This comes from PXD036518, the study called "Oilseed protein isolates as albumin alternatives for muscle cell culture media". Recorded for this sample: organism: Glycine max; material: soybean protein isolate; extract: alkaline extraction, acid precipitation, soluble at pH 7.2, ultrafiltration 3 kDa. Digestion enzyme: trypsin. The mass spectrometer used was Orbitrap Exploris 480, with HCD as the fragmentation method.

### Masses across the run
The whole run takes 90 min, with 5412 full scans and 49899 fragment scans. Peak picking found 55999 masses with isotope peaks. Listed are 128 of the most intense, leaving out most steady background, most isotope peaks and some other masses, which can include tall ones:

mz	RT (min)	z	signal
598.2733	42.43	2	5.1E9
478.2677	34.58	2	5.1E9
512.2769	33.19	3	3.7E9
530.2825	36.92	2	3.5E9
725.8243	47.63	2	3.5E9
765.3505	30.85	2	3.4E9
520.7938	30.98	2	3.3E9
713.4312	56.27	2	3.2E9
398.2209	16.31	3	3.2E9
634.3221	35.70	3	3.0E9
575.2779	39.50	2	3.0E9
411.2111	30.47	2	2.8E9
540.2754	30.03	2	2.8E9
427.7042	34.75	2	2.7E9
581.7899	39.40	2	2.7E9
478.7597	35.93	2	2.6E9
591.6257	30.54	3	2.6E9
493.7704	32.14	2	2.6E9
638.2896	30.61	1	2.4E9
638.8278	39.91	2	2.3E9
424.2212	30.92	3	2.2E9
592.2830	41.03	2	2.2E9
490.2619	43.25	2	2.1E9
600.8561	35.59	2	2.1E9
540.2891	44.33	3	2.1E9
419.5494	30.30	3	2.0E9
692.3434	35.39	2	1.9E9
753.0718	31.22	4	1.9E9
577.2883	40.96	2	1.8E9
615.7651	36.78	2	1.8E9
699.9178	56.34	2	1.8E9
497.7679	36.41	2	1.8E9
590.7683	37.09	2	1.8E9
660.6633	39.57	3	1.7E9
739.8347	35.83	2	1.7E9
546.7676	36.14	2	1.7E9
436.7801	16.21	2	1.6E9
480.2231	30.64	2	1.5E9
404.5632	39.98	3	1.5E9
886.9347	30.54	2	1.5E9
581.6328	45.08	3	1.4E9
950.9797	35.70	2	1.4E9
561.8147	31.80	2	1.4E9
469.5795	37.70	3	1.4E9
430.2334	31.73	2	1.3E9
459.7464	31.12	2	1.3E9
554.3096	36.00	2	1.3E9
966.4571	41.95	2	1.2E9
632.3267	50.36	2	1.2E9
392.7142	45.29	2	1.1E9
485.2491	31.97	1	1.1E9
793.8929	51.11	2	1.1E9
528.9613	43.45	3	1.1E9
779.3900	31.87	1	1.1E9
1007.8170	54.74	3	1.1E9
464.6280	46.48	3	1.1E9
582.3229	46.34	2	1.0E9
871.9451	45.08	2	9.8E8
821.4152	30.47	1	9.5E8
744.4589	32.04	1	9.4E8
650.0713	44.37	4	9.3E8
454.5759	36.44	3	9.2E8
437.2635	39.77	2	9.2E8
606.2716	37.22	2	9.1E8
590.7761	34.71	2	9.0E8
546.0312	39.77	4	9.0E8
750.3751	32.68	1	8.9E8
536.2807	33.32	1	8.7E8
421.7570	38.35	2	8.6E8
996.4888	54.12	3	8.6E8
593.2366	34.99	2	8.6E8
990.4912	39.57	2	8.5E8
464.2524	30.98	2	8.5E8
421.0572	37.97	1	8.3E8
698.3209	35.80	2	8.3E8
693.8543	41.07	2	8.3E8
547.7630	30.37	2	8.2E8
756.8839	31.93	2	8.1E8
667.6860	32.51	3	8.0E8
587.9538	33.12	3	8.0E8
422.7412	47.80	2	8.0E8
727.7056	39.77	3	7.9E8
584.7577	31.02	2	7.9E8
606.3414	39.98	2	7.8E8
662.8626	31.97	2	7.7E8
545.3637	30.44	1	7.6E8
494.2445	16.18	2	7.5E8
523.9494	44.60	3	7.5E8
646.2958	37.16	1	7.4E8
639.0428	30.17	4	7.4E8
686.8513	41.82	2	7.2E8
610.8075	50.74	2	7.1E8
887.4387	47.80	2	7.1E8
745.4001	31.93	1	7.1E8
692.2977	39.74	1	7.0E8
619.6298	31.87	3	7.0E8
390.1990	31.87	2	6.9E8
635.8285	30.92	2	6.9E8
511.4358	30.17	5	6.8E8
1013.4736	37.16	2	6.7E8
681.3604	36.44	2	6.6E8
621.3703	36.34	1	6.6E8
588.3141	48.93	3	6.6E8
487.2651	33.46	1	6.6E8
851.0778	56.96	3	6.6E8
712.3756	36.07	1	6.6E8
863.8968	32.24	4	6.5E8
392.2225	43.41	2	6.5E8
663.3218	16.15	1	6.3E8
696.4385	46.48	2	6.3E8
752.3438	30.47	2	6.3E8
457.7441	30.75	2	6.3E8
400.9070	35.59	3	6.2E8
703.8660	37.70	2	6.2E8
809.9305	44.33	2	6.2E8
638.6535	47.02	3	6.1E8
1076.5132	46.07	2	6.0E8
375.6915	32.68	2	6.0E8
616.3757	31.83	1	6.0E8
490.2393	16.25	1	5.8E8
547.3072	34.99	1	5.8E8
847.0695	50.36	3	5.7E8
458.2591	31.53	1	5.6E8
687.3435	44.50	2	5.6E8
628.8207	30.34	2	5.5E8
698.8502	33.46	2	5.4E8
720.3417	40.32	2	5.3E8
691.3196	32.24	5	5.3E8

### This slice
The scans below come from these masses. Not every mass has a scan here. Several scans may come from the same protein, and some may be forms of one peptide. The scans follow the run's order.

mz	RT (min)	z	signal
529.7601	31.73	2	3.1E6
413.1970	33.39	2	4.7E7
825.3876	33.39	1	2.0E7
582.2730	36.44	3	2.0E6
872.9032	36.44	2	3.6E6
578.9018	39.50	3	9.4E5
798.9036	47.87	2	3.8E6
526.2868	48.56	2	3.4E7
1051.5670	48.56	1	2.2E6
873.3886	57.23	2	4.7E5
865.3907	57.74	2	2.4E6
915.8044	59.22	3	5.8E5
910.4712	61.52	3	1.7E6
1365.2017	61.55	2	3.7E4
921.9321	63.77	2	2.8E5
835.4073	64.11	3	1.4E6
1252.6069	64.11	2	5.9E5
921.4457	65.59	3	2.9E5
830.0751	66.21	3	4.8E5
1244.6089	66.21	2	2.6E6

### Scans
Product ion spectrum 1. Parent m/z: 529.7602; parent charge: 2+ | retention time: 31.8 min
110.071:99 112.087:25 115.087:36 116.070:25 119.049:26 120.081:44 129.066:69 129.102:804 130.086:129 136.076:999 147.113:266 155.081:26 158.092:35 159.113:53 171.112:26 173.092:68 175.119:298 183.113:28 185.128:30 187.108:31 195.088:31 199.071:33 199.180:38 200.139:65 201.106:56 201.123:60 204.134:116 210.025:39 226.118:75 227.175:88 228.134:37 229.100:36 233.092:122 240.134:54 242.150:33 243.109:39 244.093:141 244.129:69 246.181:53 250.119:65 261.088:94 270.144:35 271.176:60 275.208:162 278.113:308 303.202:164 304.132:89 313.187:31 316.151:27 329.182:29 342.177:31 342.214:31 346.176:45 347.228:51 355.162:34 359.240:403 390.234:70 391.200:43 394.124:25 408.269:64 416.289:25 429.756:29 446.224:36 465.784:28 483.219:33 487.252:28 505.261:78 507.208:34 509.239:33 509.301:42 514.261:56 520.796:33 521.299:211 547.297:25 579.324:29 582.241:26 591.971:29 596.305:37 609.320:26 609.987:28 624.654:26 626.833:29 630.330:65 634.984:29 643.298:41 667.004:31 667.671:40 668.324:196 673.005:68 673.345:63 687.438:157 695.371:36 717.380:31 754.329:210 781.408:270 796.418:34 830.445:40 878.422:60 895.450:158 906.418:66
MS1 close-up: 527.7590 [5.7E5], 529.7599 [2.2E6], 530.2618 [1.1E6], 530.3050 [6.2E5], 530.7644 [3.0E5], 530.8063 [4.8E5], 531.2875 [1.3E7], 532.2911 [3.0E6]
Assigned peaks:
  136.076 immonium Y
  129.102 y1-H2O
  278.113 b2
  781.408 y6
  147.113 y1
  668.324 y5
  275.208 y2
  895.450 y7
  130.086 y1-NH3
  261.088 b2-NH3
  505.261 y4
  390.234 y3
  244.129 y4-H2O^2
  250.119 a2
  878.422 y7-NH3
  391.200 b3
  507.208 LYDD internal
  487.252 y4-H2O
  394.124 YDD internal
Leading candidate: YNLYDDKK
Conf.: 0.99
Source protein: Allergen Gly m Bd 28K (Q9AVK8)

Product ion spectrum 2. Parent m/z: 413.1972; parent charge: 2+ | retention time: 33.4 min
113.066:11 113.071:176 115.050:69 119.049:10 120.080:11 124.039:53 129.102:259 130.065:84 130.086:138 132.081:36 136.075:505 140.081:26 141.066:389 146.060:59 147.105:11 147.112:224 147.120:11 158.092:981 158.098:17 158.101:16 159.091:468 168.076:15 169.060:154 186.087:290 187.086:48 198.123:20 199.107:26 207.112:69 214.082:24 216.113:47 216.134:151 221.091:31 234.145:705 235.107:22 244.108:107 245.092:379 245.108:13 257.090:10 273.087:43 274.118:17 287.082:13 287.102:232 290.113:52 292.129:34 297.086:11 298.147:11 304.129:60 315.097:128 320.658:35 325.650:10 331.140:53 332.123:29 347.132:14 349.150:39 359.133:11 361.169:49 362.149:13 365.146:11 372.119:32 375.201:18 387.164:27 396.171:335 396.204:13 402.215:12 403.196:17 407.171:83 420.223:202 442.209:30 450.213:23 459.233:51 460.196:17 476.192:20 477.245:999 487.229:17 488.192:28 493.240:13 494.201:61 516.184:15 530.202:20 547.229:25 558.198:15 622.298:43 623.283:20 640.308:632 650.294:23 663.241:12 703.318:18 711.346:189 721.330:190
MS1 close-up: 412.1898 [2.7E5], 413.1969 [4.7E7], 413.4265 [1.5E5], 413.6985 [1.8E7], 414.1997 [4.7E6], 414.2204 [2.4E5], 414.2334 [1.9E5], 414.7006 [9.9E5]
Assigned peaks:
  477.245 y4
  158.092 a2
  234.145 y2
  640.308 y5
  136.075 immonium Y
  159.091 immonium W
  186.087 b2
  129.102 y1-H2O
  147.112 y1
  420.223 y3
  711.346 y6
  169.060 b2-NH3
  216.134 y2-H2O
  130.086 y1-NH3
  244.108 GW internal
  407.171 YGW internal
  207.112 AY-CO internal
  494.201 YGWS internal
  331.140 b3-H2O
  459.233 y4-H2O
  216.113 GW-CO internal
  622.298 y5-H2O
  349.150 b3
  320.658 y5^2
  292.129 AYG internal
  221.091 YG internal
  332.123 b3-NH3
  235.107 AY internal
  623.283 y5-NH3
  403.196 y3-NH3
  274.118 WS internal
  168.076 b2-H2O
  402.215 y3-H2O
Leading candidate: NAYGWSK
Conf.: 0.99
Source protein: Allergen Gly m Bd 28K (Q9AVK8)

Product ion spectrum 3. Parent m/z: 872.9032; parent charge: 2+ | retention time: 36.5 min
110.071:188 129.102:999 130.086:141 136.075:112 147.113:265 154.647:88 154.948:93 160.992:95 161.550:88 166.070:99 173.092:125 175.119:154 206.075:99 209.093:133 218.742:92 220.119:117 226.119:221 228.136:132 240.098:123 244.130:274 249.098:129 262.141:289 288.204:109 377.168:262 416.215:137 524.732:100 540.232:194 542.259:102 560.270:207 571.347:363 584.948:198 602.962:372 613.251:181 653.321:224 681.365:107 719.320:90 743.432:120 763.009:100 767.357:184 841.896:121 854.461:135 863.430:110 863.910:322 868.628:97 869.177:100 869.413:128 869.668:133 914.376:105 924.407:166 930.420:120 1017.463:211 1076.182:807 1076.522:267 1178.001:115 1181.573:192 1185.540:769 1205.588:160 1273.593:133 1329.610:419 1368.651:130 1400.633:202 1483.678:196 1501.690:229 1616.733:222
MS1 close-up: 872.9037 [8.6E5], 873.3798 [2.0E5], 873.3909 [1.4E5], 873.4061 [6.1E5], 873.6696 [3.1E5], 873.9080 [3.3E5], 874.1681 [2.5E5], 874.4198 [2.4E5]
Assigned peaks:
  129.102 y1-H2O
  1185.540 y10
  1329.610 y12
  863.910 precursor-H2O^2
  262.141 y2
  244.130 b2
  147.113 y1
  377.168 y3
  1501.690 y14
  653.321 y5
  1616.733 y15
  226.119 b2-H2O
  1017.463 y8
  560.270 b6
  1400.633 y13
  1483.678 b14
  540.232 y4
  767.357 y6
  1205.588 b12
  130.086 y1-NH3
  416.215 b4
  228.136 NL internal
  1368.651 b13
  173.092 TA internal
  930.420 y7
  136.075 immonium Y
  542.259 b6-H2O
Leading candidate: KDTAGSPASYNLYDDK
Conf.: 0.99
Source protein: Allergen Gly m Bd 28K (Q9AVK8)

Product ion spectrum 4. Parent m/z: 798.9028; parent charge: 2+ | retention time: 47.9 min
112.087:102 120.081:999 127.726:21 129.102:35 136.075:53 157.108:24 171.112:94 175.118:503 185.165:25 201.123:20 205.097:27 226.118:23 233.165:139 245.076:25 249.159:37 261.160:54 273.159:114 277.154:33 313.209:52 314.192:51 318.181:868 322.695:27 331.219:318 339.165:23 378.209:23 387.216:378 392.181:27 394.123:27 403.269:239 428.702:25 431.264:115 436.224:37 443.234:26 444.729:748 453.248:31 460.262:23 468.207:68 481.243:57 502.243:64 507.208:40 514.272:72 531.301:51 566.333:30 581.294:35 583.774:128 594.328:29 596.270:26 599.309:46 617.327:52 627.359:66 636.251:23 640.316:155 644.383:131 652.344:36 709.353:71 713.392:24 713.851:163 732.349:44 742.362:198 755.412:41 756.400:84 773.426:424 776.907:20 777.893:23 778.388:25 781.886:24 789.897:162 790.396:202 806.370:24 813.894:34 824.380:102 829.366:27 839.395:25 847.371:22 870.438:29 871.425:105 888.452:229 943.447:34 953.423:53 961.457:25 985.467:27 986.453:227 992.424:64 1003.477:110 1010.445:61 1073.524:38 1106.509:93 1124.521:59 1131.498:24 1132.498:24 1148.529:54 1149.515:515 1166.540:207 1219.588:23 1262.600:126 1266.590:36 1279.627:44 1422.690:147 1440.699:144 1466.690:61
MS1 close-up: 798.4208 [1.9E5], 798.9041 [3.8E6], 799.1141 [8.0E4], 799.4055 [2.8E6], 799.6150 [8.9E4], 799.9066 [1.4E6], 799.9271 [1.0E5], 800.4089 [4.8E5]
Assigned peaks:
  120.081 immonium F
  318.181 b3
  444.729 y7^2
  1149.515 y9-NH3
  175.118 y1
  773.426 y6
  387.216 y6^2
  331.219 y2
  403.269 a4
  888.452 y7
  986.453 y8-NH3
  1166.540 y9
  790.396 precursor-NH3^2
  742.362 y12^2
  713.851 y11^2
  789.897 precursor-H2O^2
  640.316 y10^2
  1422.690 b12
  233.165 FI-CO internal
  644.383 y5
  583.774 y9^2
  1262.600 y10-NH3
  431.264 b4
  1003.477 y8
  871.425 y7-NH3
  824.380 b7
  112.087 immonium R-NH3
  171.112 b2
  756.400 y6-NH3
  514.272 y4-NH3
  709.353 b6
  627.359 y5-NH3
  502.243 y8^2
  1466.690 y12-NH3
  481.243 GFIY internal
  1148.529 y9-H2O
  261.160 FI internal
  136.075 immonium Y
  953.423 b8
  313.209 y2-H2O
  314.192 y2-NH3
  531.301 y4
  1279.627 y10
  755.412 y6-H2O
  507.208 IYDD internal
  249.159 IY-CO internal
  1266.590 b11
  277.154 IY internal
  566.333 a5
  594.328 b5
  870.438 y7-H2O
  392.181 IYD internal
  394.123 YDD internal
  205.097 GF internal
  985.467 y8-H2O
  443.234 y3-NH3
  245.076 DE internal
  806.370 b7-H2O
  157.108 y1-H2O
  460.262 y3
  378.209 y6-H2O^2
Leading candidate: LGFIYDDELAERR
Conf.: 0.99
Source protein: Allergen Gly m Bd 28K (Q9AVK8)

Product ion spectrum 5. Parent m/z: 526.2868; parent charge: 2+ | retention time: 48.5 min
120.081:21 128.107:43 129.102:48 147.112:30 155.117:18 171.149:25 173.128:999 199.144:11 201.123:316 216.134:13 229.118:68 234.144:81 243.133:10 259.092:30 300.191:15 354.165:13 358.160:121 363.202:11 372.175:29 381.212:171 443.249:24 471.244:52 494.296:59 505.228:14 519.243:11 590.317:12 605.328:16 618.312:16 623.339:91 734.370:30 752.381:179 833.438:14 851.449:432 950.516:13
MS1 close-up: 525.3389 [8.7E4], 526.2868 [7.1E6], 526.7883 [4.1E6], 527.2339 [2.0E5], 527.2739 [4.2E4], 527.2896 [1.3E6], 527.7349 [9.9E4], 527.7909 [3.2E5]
Assigned peaks:
  173.128 a2
  851.449 y7
  201.123 b2
  752.381 y6
  381.212 y3
  358.160 VEE internal
  623.339 y5
  234.144 y2
  229.118 VE internal
  494.296 y4
  471.244 VEEI internal
  129.102 y1-H2O
  147.112 y1
  259.092 EE internal
  734.370 y6-H2O
  372.175 EEI internal
  171.149 VV-CO internal
  120.081 immonium F
  605.328 y5-H2O
  300.191 b3
  833.438 y7-H2O
  354.165 EEI-H2O internal
  216.134 y2-H2O
  950.516 y8
  199.144 VV internal
  363.202 y3-H2O
  519.243 EEIF internal
  243.133 EI internal
Leading candidate: TVVEEIFSK
Conf.: 0.99
Source protein: Allergen Gly m Bd 28K (Q9AVK8)

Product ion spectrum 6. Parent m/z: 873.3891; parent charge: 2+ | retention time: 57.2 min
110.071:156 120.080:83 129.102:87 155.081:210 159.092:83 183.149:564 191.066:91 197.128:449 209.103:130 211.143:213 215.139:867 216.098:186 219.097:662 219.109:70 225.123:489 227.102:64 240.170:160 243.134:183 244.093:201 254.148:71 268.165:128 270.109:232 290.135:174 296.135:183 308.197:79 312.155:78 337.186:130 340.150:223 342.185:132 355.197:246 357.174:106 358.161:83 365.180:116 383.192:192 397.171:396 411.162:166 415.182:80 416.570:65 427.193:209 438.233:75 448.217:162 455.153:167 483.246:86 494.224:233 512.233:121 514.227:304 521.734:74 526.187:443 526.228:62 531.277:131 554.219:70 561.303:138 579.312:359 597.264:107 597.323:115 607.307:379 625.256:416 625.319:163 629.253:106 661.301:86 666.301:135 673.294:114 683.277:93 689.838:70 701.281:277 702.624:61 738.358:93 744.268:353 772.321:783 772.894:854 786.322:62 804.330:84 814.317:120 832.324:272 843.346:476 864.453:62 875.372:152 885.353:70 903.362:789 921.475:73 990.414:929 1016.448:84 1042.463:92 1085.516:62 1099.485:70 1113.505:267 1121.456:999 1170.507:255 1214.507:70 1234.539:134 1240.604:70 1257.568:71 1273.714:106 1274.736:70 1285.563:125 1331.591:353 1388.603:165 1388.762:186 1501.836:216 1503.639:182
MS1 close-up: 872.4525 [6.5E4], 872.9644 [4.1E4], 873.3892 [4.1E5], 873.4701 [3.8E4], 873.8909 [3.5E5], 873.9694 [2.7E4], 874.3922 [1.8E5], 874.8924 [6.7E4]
Assigned peaks:
  1121.456 y10
  990.414 y9
  215.139 a2
  219.097 y2
  183.149 PI-CO internal
  225.123 b2-H2O
  843.346 y8
  397.171 b4-H2O
  607.307 b6-H2O
  1331.591 y12
  514.227 y5
  494.224 b5-H2O
  270.109 DGP internal
  340.150 b3-H2O
  211.143 PI internal
  155.081 GP internal
  427.193 y4
  383.192 LDGP internal
  243.134 b2
  296.135 SHA internal
  1503.639 y14
  290.135 y3
  455.153 DDSH internal
  411.162 DSHA internal
  1388.603 y13
  625.319 b6
  110.071 immonium H
  666.301 y12^2
  1234.539 y11
  342.185 PIM internal
  209.103 HA internal
  268.165 GPI internal
  512.233 b5
  597.323 a6
  629.253 y6
  358.161 b3
  120.080 immonium F
  415.182 b4
Leading candidate: ELDGPIMFVDDSHAP[Oxidation]S
Conf.: 0.65
Source protein: Allergen Gly m Bd 28K (Q9AVK8), if the peptide is right

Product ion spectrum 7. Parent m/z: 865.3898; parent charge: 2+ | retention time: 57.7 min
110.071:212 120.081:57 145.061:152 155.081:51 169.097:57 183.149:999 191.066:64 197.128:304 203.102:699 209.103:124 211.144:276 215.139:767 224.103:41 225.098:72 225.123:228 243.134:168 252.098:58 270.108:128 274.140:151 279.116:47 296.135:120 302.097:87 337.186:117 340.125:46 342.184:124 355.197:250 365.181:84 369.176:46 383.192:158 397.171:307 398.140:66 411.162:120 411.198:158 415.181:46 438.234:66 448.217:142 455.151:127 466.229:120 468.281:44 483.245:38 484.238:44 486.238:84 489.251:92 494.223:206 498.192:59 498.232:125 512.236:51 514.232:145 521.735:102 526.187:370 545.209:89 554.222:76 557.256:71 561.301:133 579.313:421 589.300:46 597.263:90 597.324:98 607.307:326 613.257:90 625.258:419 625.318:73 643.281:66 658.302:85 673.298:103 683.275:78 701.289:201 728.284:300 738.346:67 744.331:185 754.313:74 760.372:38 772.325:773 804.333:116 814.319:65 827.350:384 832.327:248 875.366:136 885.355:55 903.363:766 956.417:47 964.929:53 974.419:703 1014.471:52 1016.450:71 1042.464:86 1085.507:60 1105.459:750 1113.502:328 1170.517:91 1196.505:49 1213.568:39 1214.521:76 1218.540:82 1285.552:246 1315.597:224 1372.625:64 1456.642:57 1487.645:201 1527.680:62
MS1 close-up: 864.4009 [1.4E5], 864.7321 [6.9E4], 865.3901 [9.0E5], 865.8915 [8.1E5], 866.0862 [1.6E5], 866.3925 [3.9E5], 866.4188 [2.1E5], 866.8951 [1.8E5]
Assigned peaks:
  183.149 PI-CO internal
  215.139 a2
  1105.459 y10
  974.419 y9
  203.102 y2
  827.350 y8
  607.307 b6-H2O
  397.171 b4-H2O
  728.284 y7
  211.144 PI internal
  225.123 b2-H2O
  1315.597 y12
  110.071 immonium H
  494.223 b5-H2O
  1487.645 y14
  744.331 y14^2
  243.134 b2
  383.192 LDGP internal
  411.198 y4
  274.140 y3
  270.108 DGP internal
  455.151 DDSH internal
  498.232 y5
  209.103 HA internal
  342.184 PIM internal
  296.135 SHA internal
  411.162 DSHA internal
  597.324 a6
  489.251 PIMF internal
  613.257 y6
  658.302 y12^2
  1218.540 y11
  625.318 b6
  225.098 SH internal
  738.346 b7-H2O
  1372.625 y13
  1527.680 b14
  169.097 AP internal
  120.081 immonium F
  1456.642 b13
  512.236 b5
  155.081 GP internal
  956.417 y9-H2O
  279.116 MF internal
  340.125 DSH internal
  415.181 b4
  484.238 a5
Leading candidate: ELDGPIMFVDDSHAPS
Conf.: 0.99
Source protein: Allergen Gly m Bd 28K (Q9AVK8)

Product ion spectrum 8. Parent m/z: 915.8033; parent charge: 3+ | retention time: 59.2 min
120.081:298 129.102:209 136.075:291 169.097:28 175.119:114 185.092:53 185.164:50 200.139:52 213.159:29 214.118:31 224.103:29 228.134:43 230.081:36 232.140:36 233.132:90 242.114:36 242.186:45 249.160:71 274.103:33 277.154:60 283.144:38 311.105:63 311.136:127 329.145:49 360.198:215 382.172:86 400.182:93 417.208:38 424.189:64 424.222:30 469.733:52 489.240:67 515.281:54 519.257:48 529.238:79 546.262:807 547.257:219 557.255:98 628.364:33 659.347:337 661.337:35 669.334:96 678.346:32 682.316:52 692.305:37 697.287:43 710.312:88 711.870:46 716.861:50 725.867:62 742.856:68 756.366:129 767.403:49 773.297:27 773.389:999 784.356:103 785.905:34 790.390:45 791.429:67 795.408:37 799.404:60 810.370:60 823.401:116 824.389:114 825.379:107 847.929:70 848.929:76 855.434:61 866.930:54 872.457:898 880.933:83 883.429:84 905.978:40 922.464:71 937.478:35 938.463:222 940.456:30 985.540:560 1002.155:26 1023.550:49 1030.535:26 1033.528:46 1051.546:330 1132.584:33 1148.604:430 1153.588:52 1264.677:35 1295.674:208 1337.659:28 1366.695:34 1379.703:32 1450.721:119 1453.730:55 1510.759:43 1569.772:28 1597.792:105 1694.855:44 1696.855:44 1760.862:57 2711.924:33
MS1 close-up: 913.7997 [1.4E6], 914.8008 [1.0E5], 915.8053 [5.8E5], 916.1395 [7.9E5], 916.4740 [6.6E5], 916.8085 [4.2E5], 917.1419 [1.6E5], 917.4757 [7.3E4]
Assigned peaks:
  773.389 y7
  872.457 y8
  546.262 y5
  985.540 y9
  1148.604 b10
  659.347 y6
  1051.546 b9
  120.081 immonium F
  136.075 immonium Y
  938.463 b8
  360.198 y3
  1295.674 y11
  756.366 y7-NH3
  311.136 FY internal
  1450.721 b14
  175.119 y1
  1597.792 b15
  400.182 PSGSA internal
  880.933 b16^2
  529.238 y5-NH3
  249.160 LY-CO internal
  847.929 y16^2
  489.240 y4
  791.429 b7
  424.189 LYM[Oxidation] internal
  311.105 YM[Oxidation] internal
  725.867 b14^2
  855.434 y8-NH3
  799.404 b15^2
  277.154 LY internal
  1760.862 b16
  1453.730 y13
  515.281 b5
  185.092 PS internal
  469.733 b8^2
  200.139 NI-CO internal
  716.861 b14-H2O^2
  185.164 LV-CO internal
  1023.550 a9
  329.145 PSGS internal
  1033.528 b9-H2O
  242.186 b2
  790.390 b15-H2O^2
  1694.855 y16
  1696.855 b16-CH4SO
  1510.759 y14
  228.134 NI internal
  283.144 FY-CO internal
  242.114 PSG internal
  937.478 b17^2
  1366.695 y12
  628.364 b6
  274.103 TGD internal
  214.118 VN internal
  424.222 FYL internal
  213.159 LV internal
  224.103 PSG-H2O internal
Leading candidate: LKTGDLYM[Oxidation]IPSGSAFYLVNIGEGQR
Conf.: 0.99
Source protein: Allergen Gly m Bd 28K (Q9AVK8)

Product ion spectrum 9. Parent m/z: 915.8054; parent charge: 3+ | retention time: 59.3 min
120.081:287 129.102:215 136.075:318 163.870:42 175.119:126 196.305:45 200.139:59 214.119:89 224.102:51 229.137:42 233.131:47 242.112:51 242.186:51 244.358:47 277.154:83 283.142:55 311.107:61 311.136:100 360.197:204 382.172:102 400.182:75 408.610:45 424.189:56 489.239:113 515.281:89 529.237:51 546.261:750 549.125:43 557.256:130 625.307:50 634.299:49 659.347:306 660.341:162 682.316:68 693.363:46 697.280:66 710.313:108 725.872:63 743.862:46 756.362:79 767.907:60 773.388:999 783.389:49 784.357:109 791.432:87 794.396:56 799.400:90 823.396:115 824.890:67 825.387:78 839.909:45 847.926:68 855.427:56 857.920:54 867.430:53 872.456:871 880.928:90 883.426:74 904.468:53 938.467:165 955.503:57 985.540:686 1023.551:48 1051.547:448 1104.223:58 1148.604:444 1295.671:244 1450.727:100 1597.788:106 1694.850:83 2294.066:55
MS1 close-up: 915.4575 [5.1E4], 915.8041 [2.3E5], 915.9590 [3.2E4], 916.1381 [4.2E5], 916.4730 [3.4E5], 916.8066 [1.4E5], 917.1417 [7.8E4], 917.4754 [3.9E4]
Same precursor as scan 8 and at about the same time. Shared peaks include scan 8's y5, y6, y7, y8, y9, y11, y16 and y16^2.
Assigned peaks:
  773.388 y7
  872.456 y8
  546.261 y5
  985.540 y9
  1051.547 b9
  1148.604 b10
  136.075 immonium Y
  659.347 y6
  120.081 immonium F
  1295.671 y11
  360.197 y3
  938.467 b8
  175.119 y1
  489.239 y4
  1597.788 b15
  1450.727 b14
  311.136 FY internal
  880.928 b16^2
  799.400 b15^2
  214.119 VN internal
  515.281 b5
  791.432 b7
  277.154 LY internal
  1694.850 y16
  756.362 y7-NH3
  400.182 PSGSA internal
  847.926 y16^2
  311.107 YM[Oxidation] internal
  855.427 y8-NH3
  424.189 LYM[Oxidation] internal
  283.142 FY-CO internal
  904.468 y17^2
  529.237 y5-NH3
  242.186 b2
  224.102 PSG-H2O internal
  242.112 PSG internal
  1023.551 a9
Leading candidate: LKTGDLYM[Oxidation]IPSGSAFYLVNIGEGQR
Conf.: 0.99
Source protein: Allergen Gly m Bd 28K (Q9AVK8)

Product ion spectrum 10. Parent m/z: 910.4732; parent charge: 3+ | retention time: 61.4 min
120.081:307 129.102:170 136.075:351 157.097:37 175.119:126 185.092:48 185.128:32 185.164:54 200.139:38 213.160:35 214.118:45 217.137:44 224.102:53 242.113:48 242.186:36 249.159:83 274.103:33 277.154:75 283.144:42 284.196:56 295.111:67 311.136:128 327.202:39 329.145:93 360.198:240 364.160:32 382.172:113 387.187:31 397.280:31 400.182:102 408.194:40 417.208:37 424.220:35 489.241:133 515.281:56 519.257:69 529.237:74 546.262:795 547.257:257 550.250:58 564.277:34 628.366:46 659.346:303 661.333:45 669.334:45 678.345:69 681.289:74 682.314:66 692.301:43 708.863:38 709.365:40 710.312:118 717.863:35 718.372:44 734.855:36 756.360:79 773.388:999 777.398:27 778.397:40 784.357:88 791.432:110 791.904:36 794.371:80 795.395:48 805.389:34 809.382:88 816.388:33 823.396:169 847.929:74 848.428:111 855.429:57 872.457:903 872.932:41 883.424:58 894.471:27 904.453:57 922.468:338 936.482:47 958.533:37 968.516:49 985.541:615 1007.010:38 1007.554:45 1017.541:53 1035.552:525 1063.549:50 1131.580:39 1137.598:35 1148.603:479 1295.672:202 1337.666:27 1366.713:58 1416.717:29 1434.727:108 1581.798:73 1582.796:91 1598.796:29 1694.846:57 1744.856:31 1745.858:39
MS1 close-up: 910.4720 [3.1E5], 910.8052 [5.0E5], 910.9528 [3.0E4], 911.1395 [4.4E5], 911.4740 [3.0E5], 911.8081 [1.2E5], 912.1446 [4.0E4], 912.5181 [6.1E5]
Relative to scan 8, this peptide measures about 15.99 Da lighter. The peaks in common include scan 8's y6, y7, y8, y9, y11, y12, y16 and y16^2. Moved by the same mass, divided by the ion's charge: that scan's b8 to 922.468, b9 to 1035.552, b14 to 1434.727, b14^2 to 717.863, b15 to 1581.798.
Assigned peaks:
  773.388 y7
  872.457 y8
  546.262 y5
  985.541 y9
  1035.552 b9
  1148.603 y10
  136.075 immonium Y
  922.468 b8
  120.081 immonium F
  659.346 y6
  360.198 y3
  1295.672 y11
  489.241 y4
  311.136 FY internal
  175.119 y1
  848.428 y16^2 isotope
  791.432 b7
  1434.727 b14
  400.182 PSGSA internal
  329.145 PSGS internal
  1582.796 b15 isotope
  249.159 LY-CO internal
  756.360 y7-NH3
  277.154 LY internal
  847.929 y16^2
  529.237 y5-NH3
  1581.798 b15
  295.111 YM internal
  1366.713 y12
  1694.846 y16
  855.429 y8-NH3
  515.281 b5
  185.164 LV-CO internal
  1017.541 b9-H2O
  224.102 PSG-H2O internal
  968.516 y9-NH3
  242.113 PSG internal
  185.092 PS internal
  628.366 b6
  214.118 VN internal
  1007.554 a9
  718.372 y13-H2O^2
  283.144 FY-CO internal
  872.932 b16^2
  408.194 LYM internal
  709.365 b14-H2O^2 isotope
  1745.858 b16 isotope
  327.202 LVN internal
  1131.580 y10-NH3
  708.863 b14-H2O^2
  157.097 PS-CO internal
  242.186 b2
  424.220 FYL internal
  213.160 LV internal
  717.863 b14^2
  274.103 TGD internal
  1744.856 b16
  387.187 TGDL internal
  1416.717 b14-H2O
  894.471 a8
Leading candidate: LKTGDLYMIPSGSAFYLVNIGEGQR
Conf.: 0.99
Source protein: Allergen Gly m Bd 28K (Q9AVK8)

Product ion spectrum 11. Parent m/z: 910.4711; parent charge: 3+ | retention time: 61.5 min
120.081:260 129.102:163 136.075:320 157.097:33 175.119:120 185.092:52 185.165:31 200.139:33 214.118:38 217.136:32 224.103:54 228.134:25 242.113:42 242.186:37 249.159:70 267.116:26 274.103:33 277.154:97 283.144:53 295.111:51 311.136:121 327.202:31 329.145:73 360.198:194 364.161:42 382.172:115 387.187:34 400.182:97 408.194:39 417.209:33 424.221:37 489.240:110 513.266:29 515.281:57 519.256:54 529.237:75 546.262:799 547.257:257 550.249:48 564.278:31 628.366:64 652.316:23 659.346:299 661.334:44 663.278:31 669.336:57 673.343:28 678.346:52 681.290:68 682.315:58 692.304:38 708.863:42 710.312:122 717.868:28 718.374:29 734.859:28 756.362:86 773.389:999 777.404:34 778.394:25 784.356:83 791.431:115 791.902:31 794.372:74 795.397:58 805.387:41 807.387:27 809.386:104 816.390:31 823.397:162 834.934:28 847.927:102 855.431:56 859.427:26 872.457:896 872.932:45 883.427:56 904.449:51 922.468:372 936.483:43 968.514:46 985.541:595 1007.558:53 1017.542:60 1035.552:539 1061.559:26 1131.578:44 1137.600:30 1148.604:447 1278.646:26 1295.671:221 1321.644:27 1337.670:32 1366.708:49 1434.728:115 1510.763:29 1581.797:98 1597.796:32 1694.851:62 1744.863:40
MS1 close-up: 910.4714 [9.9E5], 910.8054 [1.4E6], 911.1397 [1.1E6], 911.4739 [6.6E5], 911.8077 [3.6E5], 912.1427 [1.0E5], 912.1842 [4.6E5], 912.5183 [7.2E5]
The same precursor as scan 10 and at about the same time. Shared peaks include that scan's y7, y8, y9, y10, y11, y12, y16 and y16^2.
Assigned peaks:
  773.389 y7
  872.457 y8
  546.262 y5
  985.541 y9
  1035.552 b9
  1148.604 y10
  922.468 b8
  136.075 immonium Y
  659.346 y6
  120.081 immonium F
  1295.671 y11
  360.198 y3
  311.136 FY internal
  175.119 y1
  791.431 b7
  1434.728 b14
  489.240 y4
  847.927 y16^2
  1581.797 b15
  400.182 PSGSA internal
  277.154 LY internal
  756.362 y7-NH3
  529.237 y5-NH3
  329.145 PSGS internal
  249.159 LY-CO internal
  628.366 b6
  1694.851 y16
  1017.542 b9-H2O
  515.281 b5
  855.431 y8-NH3
  224.103 PSG-H2O internal
  1007.558 a9
  283.144 FY-CO internal
  185.092 PS internal
  295.111 YM internal
  1366.708 y12
  968.514 y9-NH3
  872.932 b16^2
  1131.578 y10-NH3
  708.863 b14-H2O^2
  242.113 PSG internal
  1744.863 b16
  408.194 LYM internal
  214.118 VN internal
  242.186 b2
  424.221 FYL internal
  387.187 TGDL internal
  157.097 PS-CO internal
  200.139 NI-CO internal
  274.103 TGD internal
  1597.796 y15
  327.202 LVN internal
  1510.763 y14
  718.374 y13-H2O^2
  717.868 b14^2
  673.343 b13-H2O^2
  267.116 YM-CO internal
  1278.646 y11-NH3
  228.134 NI internal
Leading candidate: LKTGDLYMIPSGSAFYLVNIGEGQR
Conf.: 0.99
Source protein: Allergen Gly m Bd 28K (Q9AVK8)

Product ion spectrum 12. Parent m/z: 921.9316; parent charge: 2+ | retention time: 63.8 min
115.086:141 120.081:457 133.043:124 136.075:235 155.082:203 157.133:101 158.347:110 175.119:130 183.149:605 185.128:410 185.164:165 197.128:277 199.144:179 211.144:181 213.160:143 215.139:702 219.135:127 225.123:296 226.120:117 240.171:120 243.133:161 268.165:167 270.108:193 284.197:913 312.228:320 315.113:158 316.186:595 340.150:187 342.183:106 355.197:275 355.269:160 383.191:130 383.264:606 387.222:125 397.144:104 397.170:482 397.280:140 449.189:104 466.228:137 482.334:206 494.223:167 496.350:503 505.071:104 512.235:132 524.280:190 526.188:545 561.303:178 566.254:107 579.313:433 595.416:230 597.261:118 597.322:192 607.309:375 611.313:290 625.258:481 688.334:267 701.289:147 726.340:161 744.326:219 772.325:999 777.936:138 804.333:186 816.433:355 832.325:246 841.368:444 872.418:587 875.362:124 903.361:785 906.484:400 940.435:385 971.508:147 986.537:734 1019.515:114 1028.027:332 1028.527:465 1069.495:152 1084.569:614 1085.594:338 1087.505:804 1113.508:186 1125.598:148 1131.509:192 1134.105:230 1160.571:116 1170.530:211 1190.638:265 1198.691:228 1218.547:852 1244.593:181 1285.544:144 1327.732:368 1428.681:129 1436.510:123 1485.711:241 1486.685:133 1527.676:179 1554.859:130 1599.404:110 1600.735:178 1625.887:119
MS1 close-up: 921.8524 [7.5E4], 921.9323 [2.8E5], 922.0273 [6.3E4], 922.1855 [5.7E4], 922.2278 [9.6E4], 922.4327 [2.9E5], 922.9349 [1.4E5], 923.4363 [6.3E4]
Against scan 7, this peptide measures about 113.08 Da heavier. Recurring here: scan 7's b2, b5 and b14. Shifted by that mass: scan 7's y2 to 316.186 (y3 here), y3 to 387.222 (y4 here), y4 to 524.280 (y5 here), y5 to 611.313 (y6 here), y6 to 726.340 (y7 here).
Assigned peaks:
  1218.547 y11
  1087.505 y10
  215.139 a2
  316.186 y3
  397.170 b4-H2O
  120.081 immonium F
  841.368 y8
  940.435 y9
  607.309 b6-H2O
  225.123 b2-H2O
  611.313 y6
  1485.711 y14
  270.108 DGP internal
  524.280 y5
  340.150 b3-H2O
  1527.676 b14
  1600.735 y15
  268.165 GPI internal
  494.223 b5-H2O
  243.133 b2
  726.340 y7
  1069.495 y10-H2O
  512.235 b5
  383.191 LDGP internal
  1428.681 y13
  219.135 y2
  387.222 y4
  342.183 PIM internal
Leading candidate: ELDGPIMFVDDSHAPSL
Conf.: 0.99
Source protein: Allergen Gly m Bd 28K (Q9AVK8)

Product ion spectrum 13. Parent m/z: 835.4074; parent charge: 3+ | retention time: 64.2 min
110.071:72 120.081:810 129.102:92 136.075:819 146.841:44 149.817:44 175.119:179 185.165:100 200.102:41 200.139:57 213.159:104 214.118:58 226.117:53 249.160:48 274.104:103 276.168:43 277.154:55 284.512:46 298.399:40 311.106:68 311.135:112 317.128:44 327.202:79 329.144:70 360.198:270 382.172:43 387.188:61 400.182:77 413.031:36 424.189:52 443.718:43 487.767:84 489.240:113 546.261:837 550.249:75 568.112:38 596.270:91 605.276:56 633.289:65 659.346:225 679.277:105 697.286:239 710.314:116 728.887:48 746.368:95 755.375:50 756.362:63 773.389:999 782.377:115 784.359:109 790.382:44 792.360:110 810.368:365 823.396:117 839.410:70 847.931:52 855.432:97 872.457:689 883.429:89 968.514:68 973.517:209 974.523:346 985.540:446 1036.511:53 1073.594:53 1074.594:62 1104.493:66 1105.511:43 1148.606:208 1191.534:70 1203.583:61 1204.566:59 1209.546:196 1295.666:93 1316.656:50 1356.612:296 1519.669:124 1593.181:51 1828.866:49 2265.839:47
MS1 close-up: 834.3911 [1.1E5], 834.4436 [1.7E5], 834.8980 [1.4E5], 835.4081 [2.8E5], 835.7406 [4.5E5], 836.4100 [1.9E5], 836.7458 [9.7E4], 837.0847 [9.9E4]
Compared with scan 8, the neutral mass is about 241.19 Da lighter. Shared peaks include that scan's y4, y5, y6, y7, y8, y9, y11 and y16^2. Moved by the same mass: scan 8's b7 to 550.249 (b5 here), b8 to 697.286 (b6 here), b9 to 810.368 (b7 here), b14 to 1209.546 (b12 here), b15 to 1356.612 (b13 here).
Assigned peaks:
  773.389 y7
  546.261 y5
  136.075 immonium Y
  120.081 immonium F
  872.457 y8
  985.540 y9
  810.368 b7
  1356.612 b13
  360.198 y3
  697.286 b6
  659.346 y6
  1148.606 y10
  1209.546 b12
  175.119 y1
  1519.669 b14
  782.377 a7
  489.240 y4
  792.360 b7-H2O
  679.277 b6-H2O
  213.159 LV internal
  274.104 b3
  185.165 LV-CO internal
  855.432 y8-NH3
  746.368 b7-CH4SO
  1295.666 y11
  327.202 LVN internal
  400.182 PSGSA internal
  550.249 b5
  1191.534 b12-H2O
  839.410 y16-NH3^2
  329.144 PSGS internal
  311.106 YM[Oxidation] internal
  968.514 y9-NH3
  633.289 b6-CH4SO
  756.362 y7-NH3
  387.188 b4
  214.118 VN internal
  277.154 LY internal
  424.189 LYM[Oxidation] internal
  847.931 y16^2
  755.375 y7-H2O
  249.160 LY-CO internal
  382.172 AFY internal
Leading candidate: TGDLYM[Oxidation]IPSGSAFYLVNIGEGQR
Conf.: 0.99
Source protein: Allergen Gly m Bd 28K (Q9AVK8)

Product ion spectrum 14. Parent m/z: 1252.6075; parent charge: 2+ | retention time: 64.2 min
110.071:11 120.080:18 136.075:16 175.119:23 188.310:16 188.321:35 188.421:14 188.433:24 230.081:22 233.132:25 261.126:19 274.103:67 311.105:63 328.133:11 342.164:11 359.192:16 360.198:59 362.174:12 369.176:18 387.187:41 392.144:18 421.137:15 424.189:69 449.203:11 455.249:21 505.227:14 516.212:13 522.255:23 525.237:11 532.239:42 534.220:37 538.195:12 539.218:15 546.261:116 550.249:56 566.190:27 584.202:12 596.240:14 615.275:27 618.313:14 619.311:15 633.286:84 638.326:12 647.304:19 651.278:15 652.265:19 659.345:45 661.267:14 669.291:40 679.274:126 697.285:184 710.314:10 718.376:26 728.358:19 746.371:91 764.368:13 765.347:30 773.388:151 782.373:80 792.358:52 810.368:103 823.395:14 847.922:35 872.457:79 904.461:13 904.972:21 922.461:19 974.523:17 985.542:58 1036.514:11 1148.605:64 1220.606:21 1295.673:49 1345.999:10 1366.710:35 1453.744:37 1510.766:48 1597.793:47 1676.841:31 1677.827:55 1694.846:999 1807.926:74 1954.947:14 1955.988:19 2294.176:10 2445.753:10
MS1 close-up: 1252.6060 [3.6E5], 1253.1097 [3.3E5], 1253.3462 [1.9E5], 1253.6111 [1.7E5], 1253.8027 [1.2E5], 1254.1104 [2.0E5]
The same neutral mass as scan 13, at another charge and at about the same time. Recurring here: scan 13's y5, y6, y7, y8, y9, y10, y11 and y16^2.
Assigned peaks:
  1694.846 y16
  697.285 b6
  773.388 y7
  679.274 b6-H2O
  546.261 y5
  810.368 b7
  746.371 b7-CH4SO
  633.286 b6-CH4SO
  782.373 a7
  872.457 y8
  1807.926 y17
  424.189 LYM[Oxidation] internal
  274.103 b3
  1148.605 y10
  311.105 YM[Oxidation] internal
  360.198 y3
  985.542 y9
  550.249 b5
  1677.827 y16-NH3
  792.358 b7-H2O
  1295.673 y11
  1510.766 y14
  1597.793 y15
  659.345 y6
  532.239 b5-H2O
  387.187 b4
  669.291 a6
  1453.744 y13
  1366.710 y12
  847.922 y16^2
  1676.841 y16-H2O
  233.132 M[Oxidation]I-CO internal
  175.119 y1
  522.255 a5
  1220.606 precursor-CH4SO^2
  261.126 M[Oxidation]I internal
  120.080 immonium F
  369.176 b4-H2O
  359.192 a4
  136.075 immonium Y
  539.218 DLYM[Oxidation] internal
  904.461 y17^2
  449.203 GDLY internal
Leading candidate: TGDLYM[Oxidation]IPSGSAFYLVNIGEGQR
Conf.: 0.99
Source protein: Allergen Gly m Bd 28K (Q9AVK8)

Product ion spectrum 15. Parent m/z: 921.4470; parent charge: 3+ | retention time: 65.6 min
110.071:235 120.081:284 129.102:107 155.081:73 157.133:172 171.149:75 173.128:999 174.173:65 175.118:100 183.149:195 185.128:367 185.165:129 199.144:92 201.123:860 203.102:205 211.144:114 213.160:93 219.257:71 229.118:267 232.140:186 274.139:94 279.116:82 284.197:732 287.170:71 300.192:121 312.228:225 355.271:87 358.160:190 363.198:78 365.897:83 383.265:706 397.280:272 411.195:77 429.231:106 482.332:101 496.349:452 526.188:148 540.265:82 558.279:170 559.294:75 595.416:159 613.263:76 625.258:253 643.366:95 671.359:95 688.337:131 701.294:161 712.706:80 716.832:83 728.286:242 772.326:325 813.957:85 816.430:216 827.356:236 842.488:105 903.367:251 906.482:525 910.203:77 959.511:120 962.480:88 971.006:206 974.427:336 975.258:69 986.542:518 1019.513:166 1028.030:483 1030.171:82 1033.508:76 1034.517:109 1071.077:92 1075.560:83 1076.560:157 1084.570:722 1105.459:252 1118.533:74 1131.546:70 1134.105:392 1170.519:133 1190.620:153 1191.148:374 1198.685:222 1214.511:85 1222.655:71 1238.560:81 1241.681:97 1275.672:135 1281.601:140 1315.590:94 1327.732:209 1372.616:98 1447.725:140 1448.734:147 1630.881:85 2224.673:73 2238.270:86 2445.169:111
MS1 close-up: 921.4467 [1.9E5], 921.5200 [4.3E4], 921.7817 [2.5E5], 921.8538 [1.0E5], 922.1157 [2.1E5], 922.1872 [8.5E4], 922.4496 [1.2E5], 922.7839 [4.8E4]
Relative to scan 7, the neutral mass is about 1032.55 Da heavier. The peaks in common include scan 7's y4, y6, y7, y8, y9, y10, y12 and y13. Moved by the same mass: that scan's b2 to 1275.672 (b11 here), b4 to 1447.725 (b13 here).
Assigned peaks:
  173.128 a2
  201.123 b2
  974.427 y9
  120.081 immonium F
  1105.459 y10
  728.286 y7
  827.356 y8
  110.071 immonium H
  203.102 y2
  358.160 VEE internal
  558.279 b5
  1448.734 b13 isotope
  1447.725 b13
  1281.601 y23^2
  1275.672 b11
  300.192 b3
  2445.169 y22-H2O
  429.231 b4
  1372.616 y13
  671.359 b6
  643.366 a6
  274.139 y3
  1315.590 y12
  1075.560 b19^2
  540.265 b5-H2O
  411.195 y4
  613.263 y6
Leading candidate: TVVEEIFSKELDGPIMFVDDSHAPS
Conf.: 0.99
Source protein: Allergen Gly m Bd 28K (Q9AVK8)

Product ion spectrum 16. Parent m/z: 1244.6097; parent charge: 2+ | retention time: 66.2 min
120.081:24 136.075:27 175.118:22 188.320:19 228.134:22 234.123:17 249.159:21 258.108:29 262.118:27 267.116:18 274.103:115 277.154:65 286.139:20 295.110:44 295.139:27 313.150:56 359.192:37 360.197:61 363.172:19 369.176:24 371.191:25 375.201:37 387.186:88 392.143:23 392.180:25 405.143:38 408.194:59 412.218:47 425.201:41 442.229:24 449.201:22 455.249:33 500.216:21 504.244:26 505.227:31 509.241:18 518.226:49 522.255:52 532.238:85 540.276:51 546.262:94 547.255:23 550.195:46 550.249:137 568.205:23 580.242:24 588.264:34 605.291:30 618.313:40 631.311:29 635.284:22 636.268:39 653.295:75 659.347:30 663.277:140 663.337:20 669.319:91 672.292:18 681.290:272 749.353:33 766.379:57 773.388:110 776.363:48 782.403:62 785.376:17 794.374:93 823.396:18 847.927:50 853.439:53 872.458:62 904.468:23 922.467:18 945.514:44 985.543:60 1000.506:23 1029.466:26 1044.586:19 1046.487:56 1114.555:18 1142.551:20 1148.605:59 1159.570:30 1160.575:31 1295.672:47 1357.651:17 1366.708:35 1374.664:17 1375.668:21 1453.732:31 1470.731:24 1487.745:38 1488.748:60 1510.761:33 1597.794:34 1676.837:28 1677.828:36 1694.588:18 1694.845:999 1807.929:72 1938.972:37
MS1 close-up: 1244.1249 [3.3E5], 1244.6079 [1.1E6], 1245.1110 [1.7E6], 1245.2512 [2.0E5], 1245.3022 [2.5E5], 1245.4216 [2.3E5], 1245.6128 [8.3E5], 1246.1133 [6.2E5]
Compared with scan 13, the neutral mass is about 16.00 Da lighter. Shared peaks include scan 13's y5, y6, y7, y8, y9, y10, y11 and y16^2. Shifted by that mass: scan 13's b6 to 681.290, b7 to 794.374.
Assigned peaks:
  1694.845 y16
  681.290 b6
  663.277 b6-H2O
  550.249 b5
  274.103 b3
  773.388 y7
  546.262 y5
  794.374 b7
  387.186 b4
  532.238 b5-H2O
  653.295 a6
  1807.929 y17
  277.154 LY internal
  872.458 y8
  360.197 y3
  985.543 y9
  1148.605 y10
  408.194 LYM internal
  766.379 a7
  522.255 a5
  847.927 y16^2
  776.363 b7-H2O
  1295.672 y11
  295.110 YM internal
  1938.972 y18
  359.192 a4
  1677.828 y16-NH3
  1366.708 y12
  1597.794 y15
  1510.761 y14
  1453.732 y13
  659.347 y6
  1676.837 y16-H2O
  136.075 immonium Y
  392.180 DLY internal
  120.081 immonium F
  369.176 b4-H2O
  904.468 y17^2
  449.201 GDLY internal
  228.134 NI internal
  175.118 y1
  249.159 LY-CO internal
  286.139 GDL internal
  267.116 YM-CO internal
Leading candidate: TGDLYMIPSGSAFYLVNIGEGQR
Conf.: 0.99
Source protein: Allergen Gly m Bd 28K (Q9AVK8)

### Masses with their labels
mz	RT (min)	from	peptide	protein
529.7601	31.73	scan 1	YNLYDDKK	Allergen Gly m Bd 28K (Q9AVK8)
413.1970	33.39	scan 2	NAYGWSK	Allergen Gly m Bd 28K (Q9AVK8)
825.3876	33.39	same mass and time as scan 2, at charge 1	NAYGWSK	Allergen Gly m Bd 28K (Q9AVK8)
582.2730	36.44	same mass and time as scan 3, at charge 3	KDTAGSPASYNLYDDK	Allergen Gly m Bd 28K (Q9AVK8)
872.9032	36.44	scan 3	KDTAGSPASYNLYDDK	Allergen Gly m Bd 28K (Q9AVK8)
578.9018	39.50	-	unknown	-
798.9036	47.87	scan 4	LGFIYDDELAERR	Allergen Gly m Bd 28K (Q9AVK8)
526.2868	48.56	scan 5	TVVEEIFSK	Allergen Gly m Bd 28K (Q9AVK8)
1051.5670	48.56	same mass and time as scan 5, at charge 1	TVVEEIFSK	Allergen Gly m Bd 28K (Q9AVK8)
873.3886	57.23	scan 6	ELDGPIMFVDDSHAP[Oxidation]S (uncertain)	Allergen Gly m Bd 28K (Q9AVK8), if the peptide is right
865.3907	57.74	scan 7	ELDGPIMFVDDSHAPS	Allergen Gly m Bd 28K (Q9AVK8)
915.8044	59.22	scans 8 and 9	LKTGDLYM[Oxidation]IPSGSAFYLVNIGEGQR	Allergen Gly m Bd 28K (Q9AVK8)
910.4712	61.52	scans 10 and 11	LKTGDLYMIPSGSAFYLVNIGEGQR	Allergen Gly m Bd 28K (Q9AVK8)
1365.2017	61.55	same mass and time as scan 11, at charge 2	LKTGDLYMIPSGSAFYLVNIGEGQR	Allergen Gly m Bd 28K (Q9AVK8)
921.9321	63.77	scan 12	ELDGPIMFVDDSHAPSL	Allergen Gly m Bd 28K (Q9AVK8)
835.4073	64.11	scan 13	TGDLYM[Oxidation]IPSGSAFYLVNIGEGQR	Allergen Gly m Bd 28K (Q9AVK8)
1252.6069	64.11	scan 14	TGDLYM[Oxidation]IPSGSAFYLVNIGEGQR	Allergen Gly m Bd 28K (Q9AVK8)
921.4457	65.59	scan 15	TVVEEIFSKELDGPIMFVDDSHAPS	Allergen Gly m Bd 28K (Q9AVK8)
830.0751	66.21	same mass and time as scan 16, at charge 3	TGDLYMIPSGSAFYLVNIGEGQR	Allergen Gly m Bd 28K (Q9AVK8)
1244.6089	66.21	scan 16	TGDLYMIPSGSAFYLVNIGEGQR	Allergen Gly m Bd 28K (Q9AVK8)

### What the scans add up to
- Scans 1, 2, 3, 4, 5, 7, 8, 9, 10, 11, 12, 13, 14, 15 and 16: 10 peptides of Allergen Gly m Bd 28K (Q9AVK8). These scans cover residues 104-141, 191-216, 270-286 and 291-297 of its 476 residues. Scan 6 may belong here too.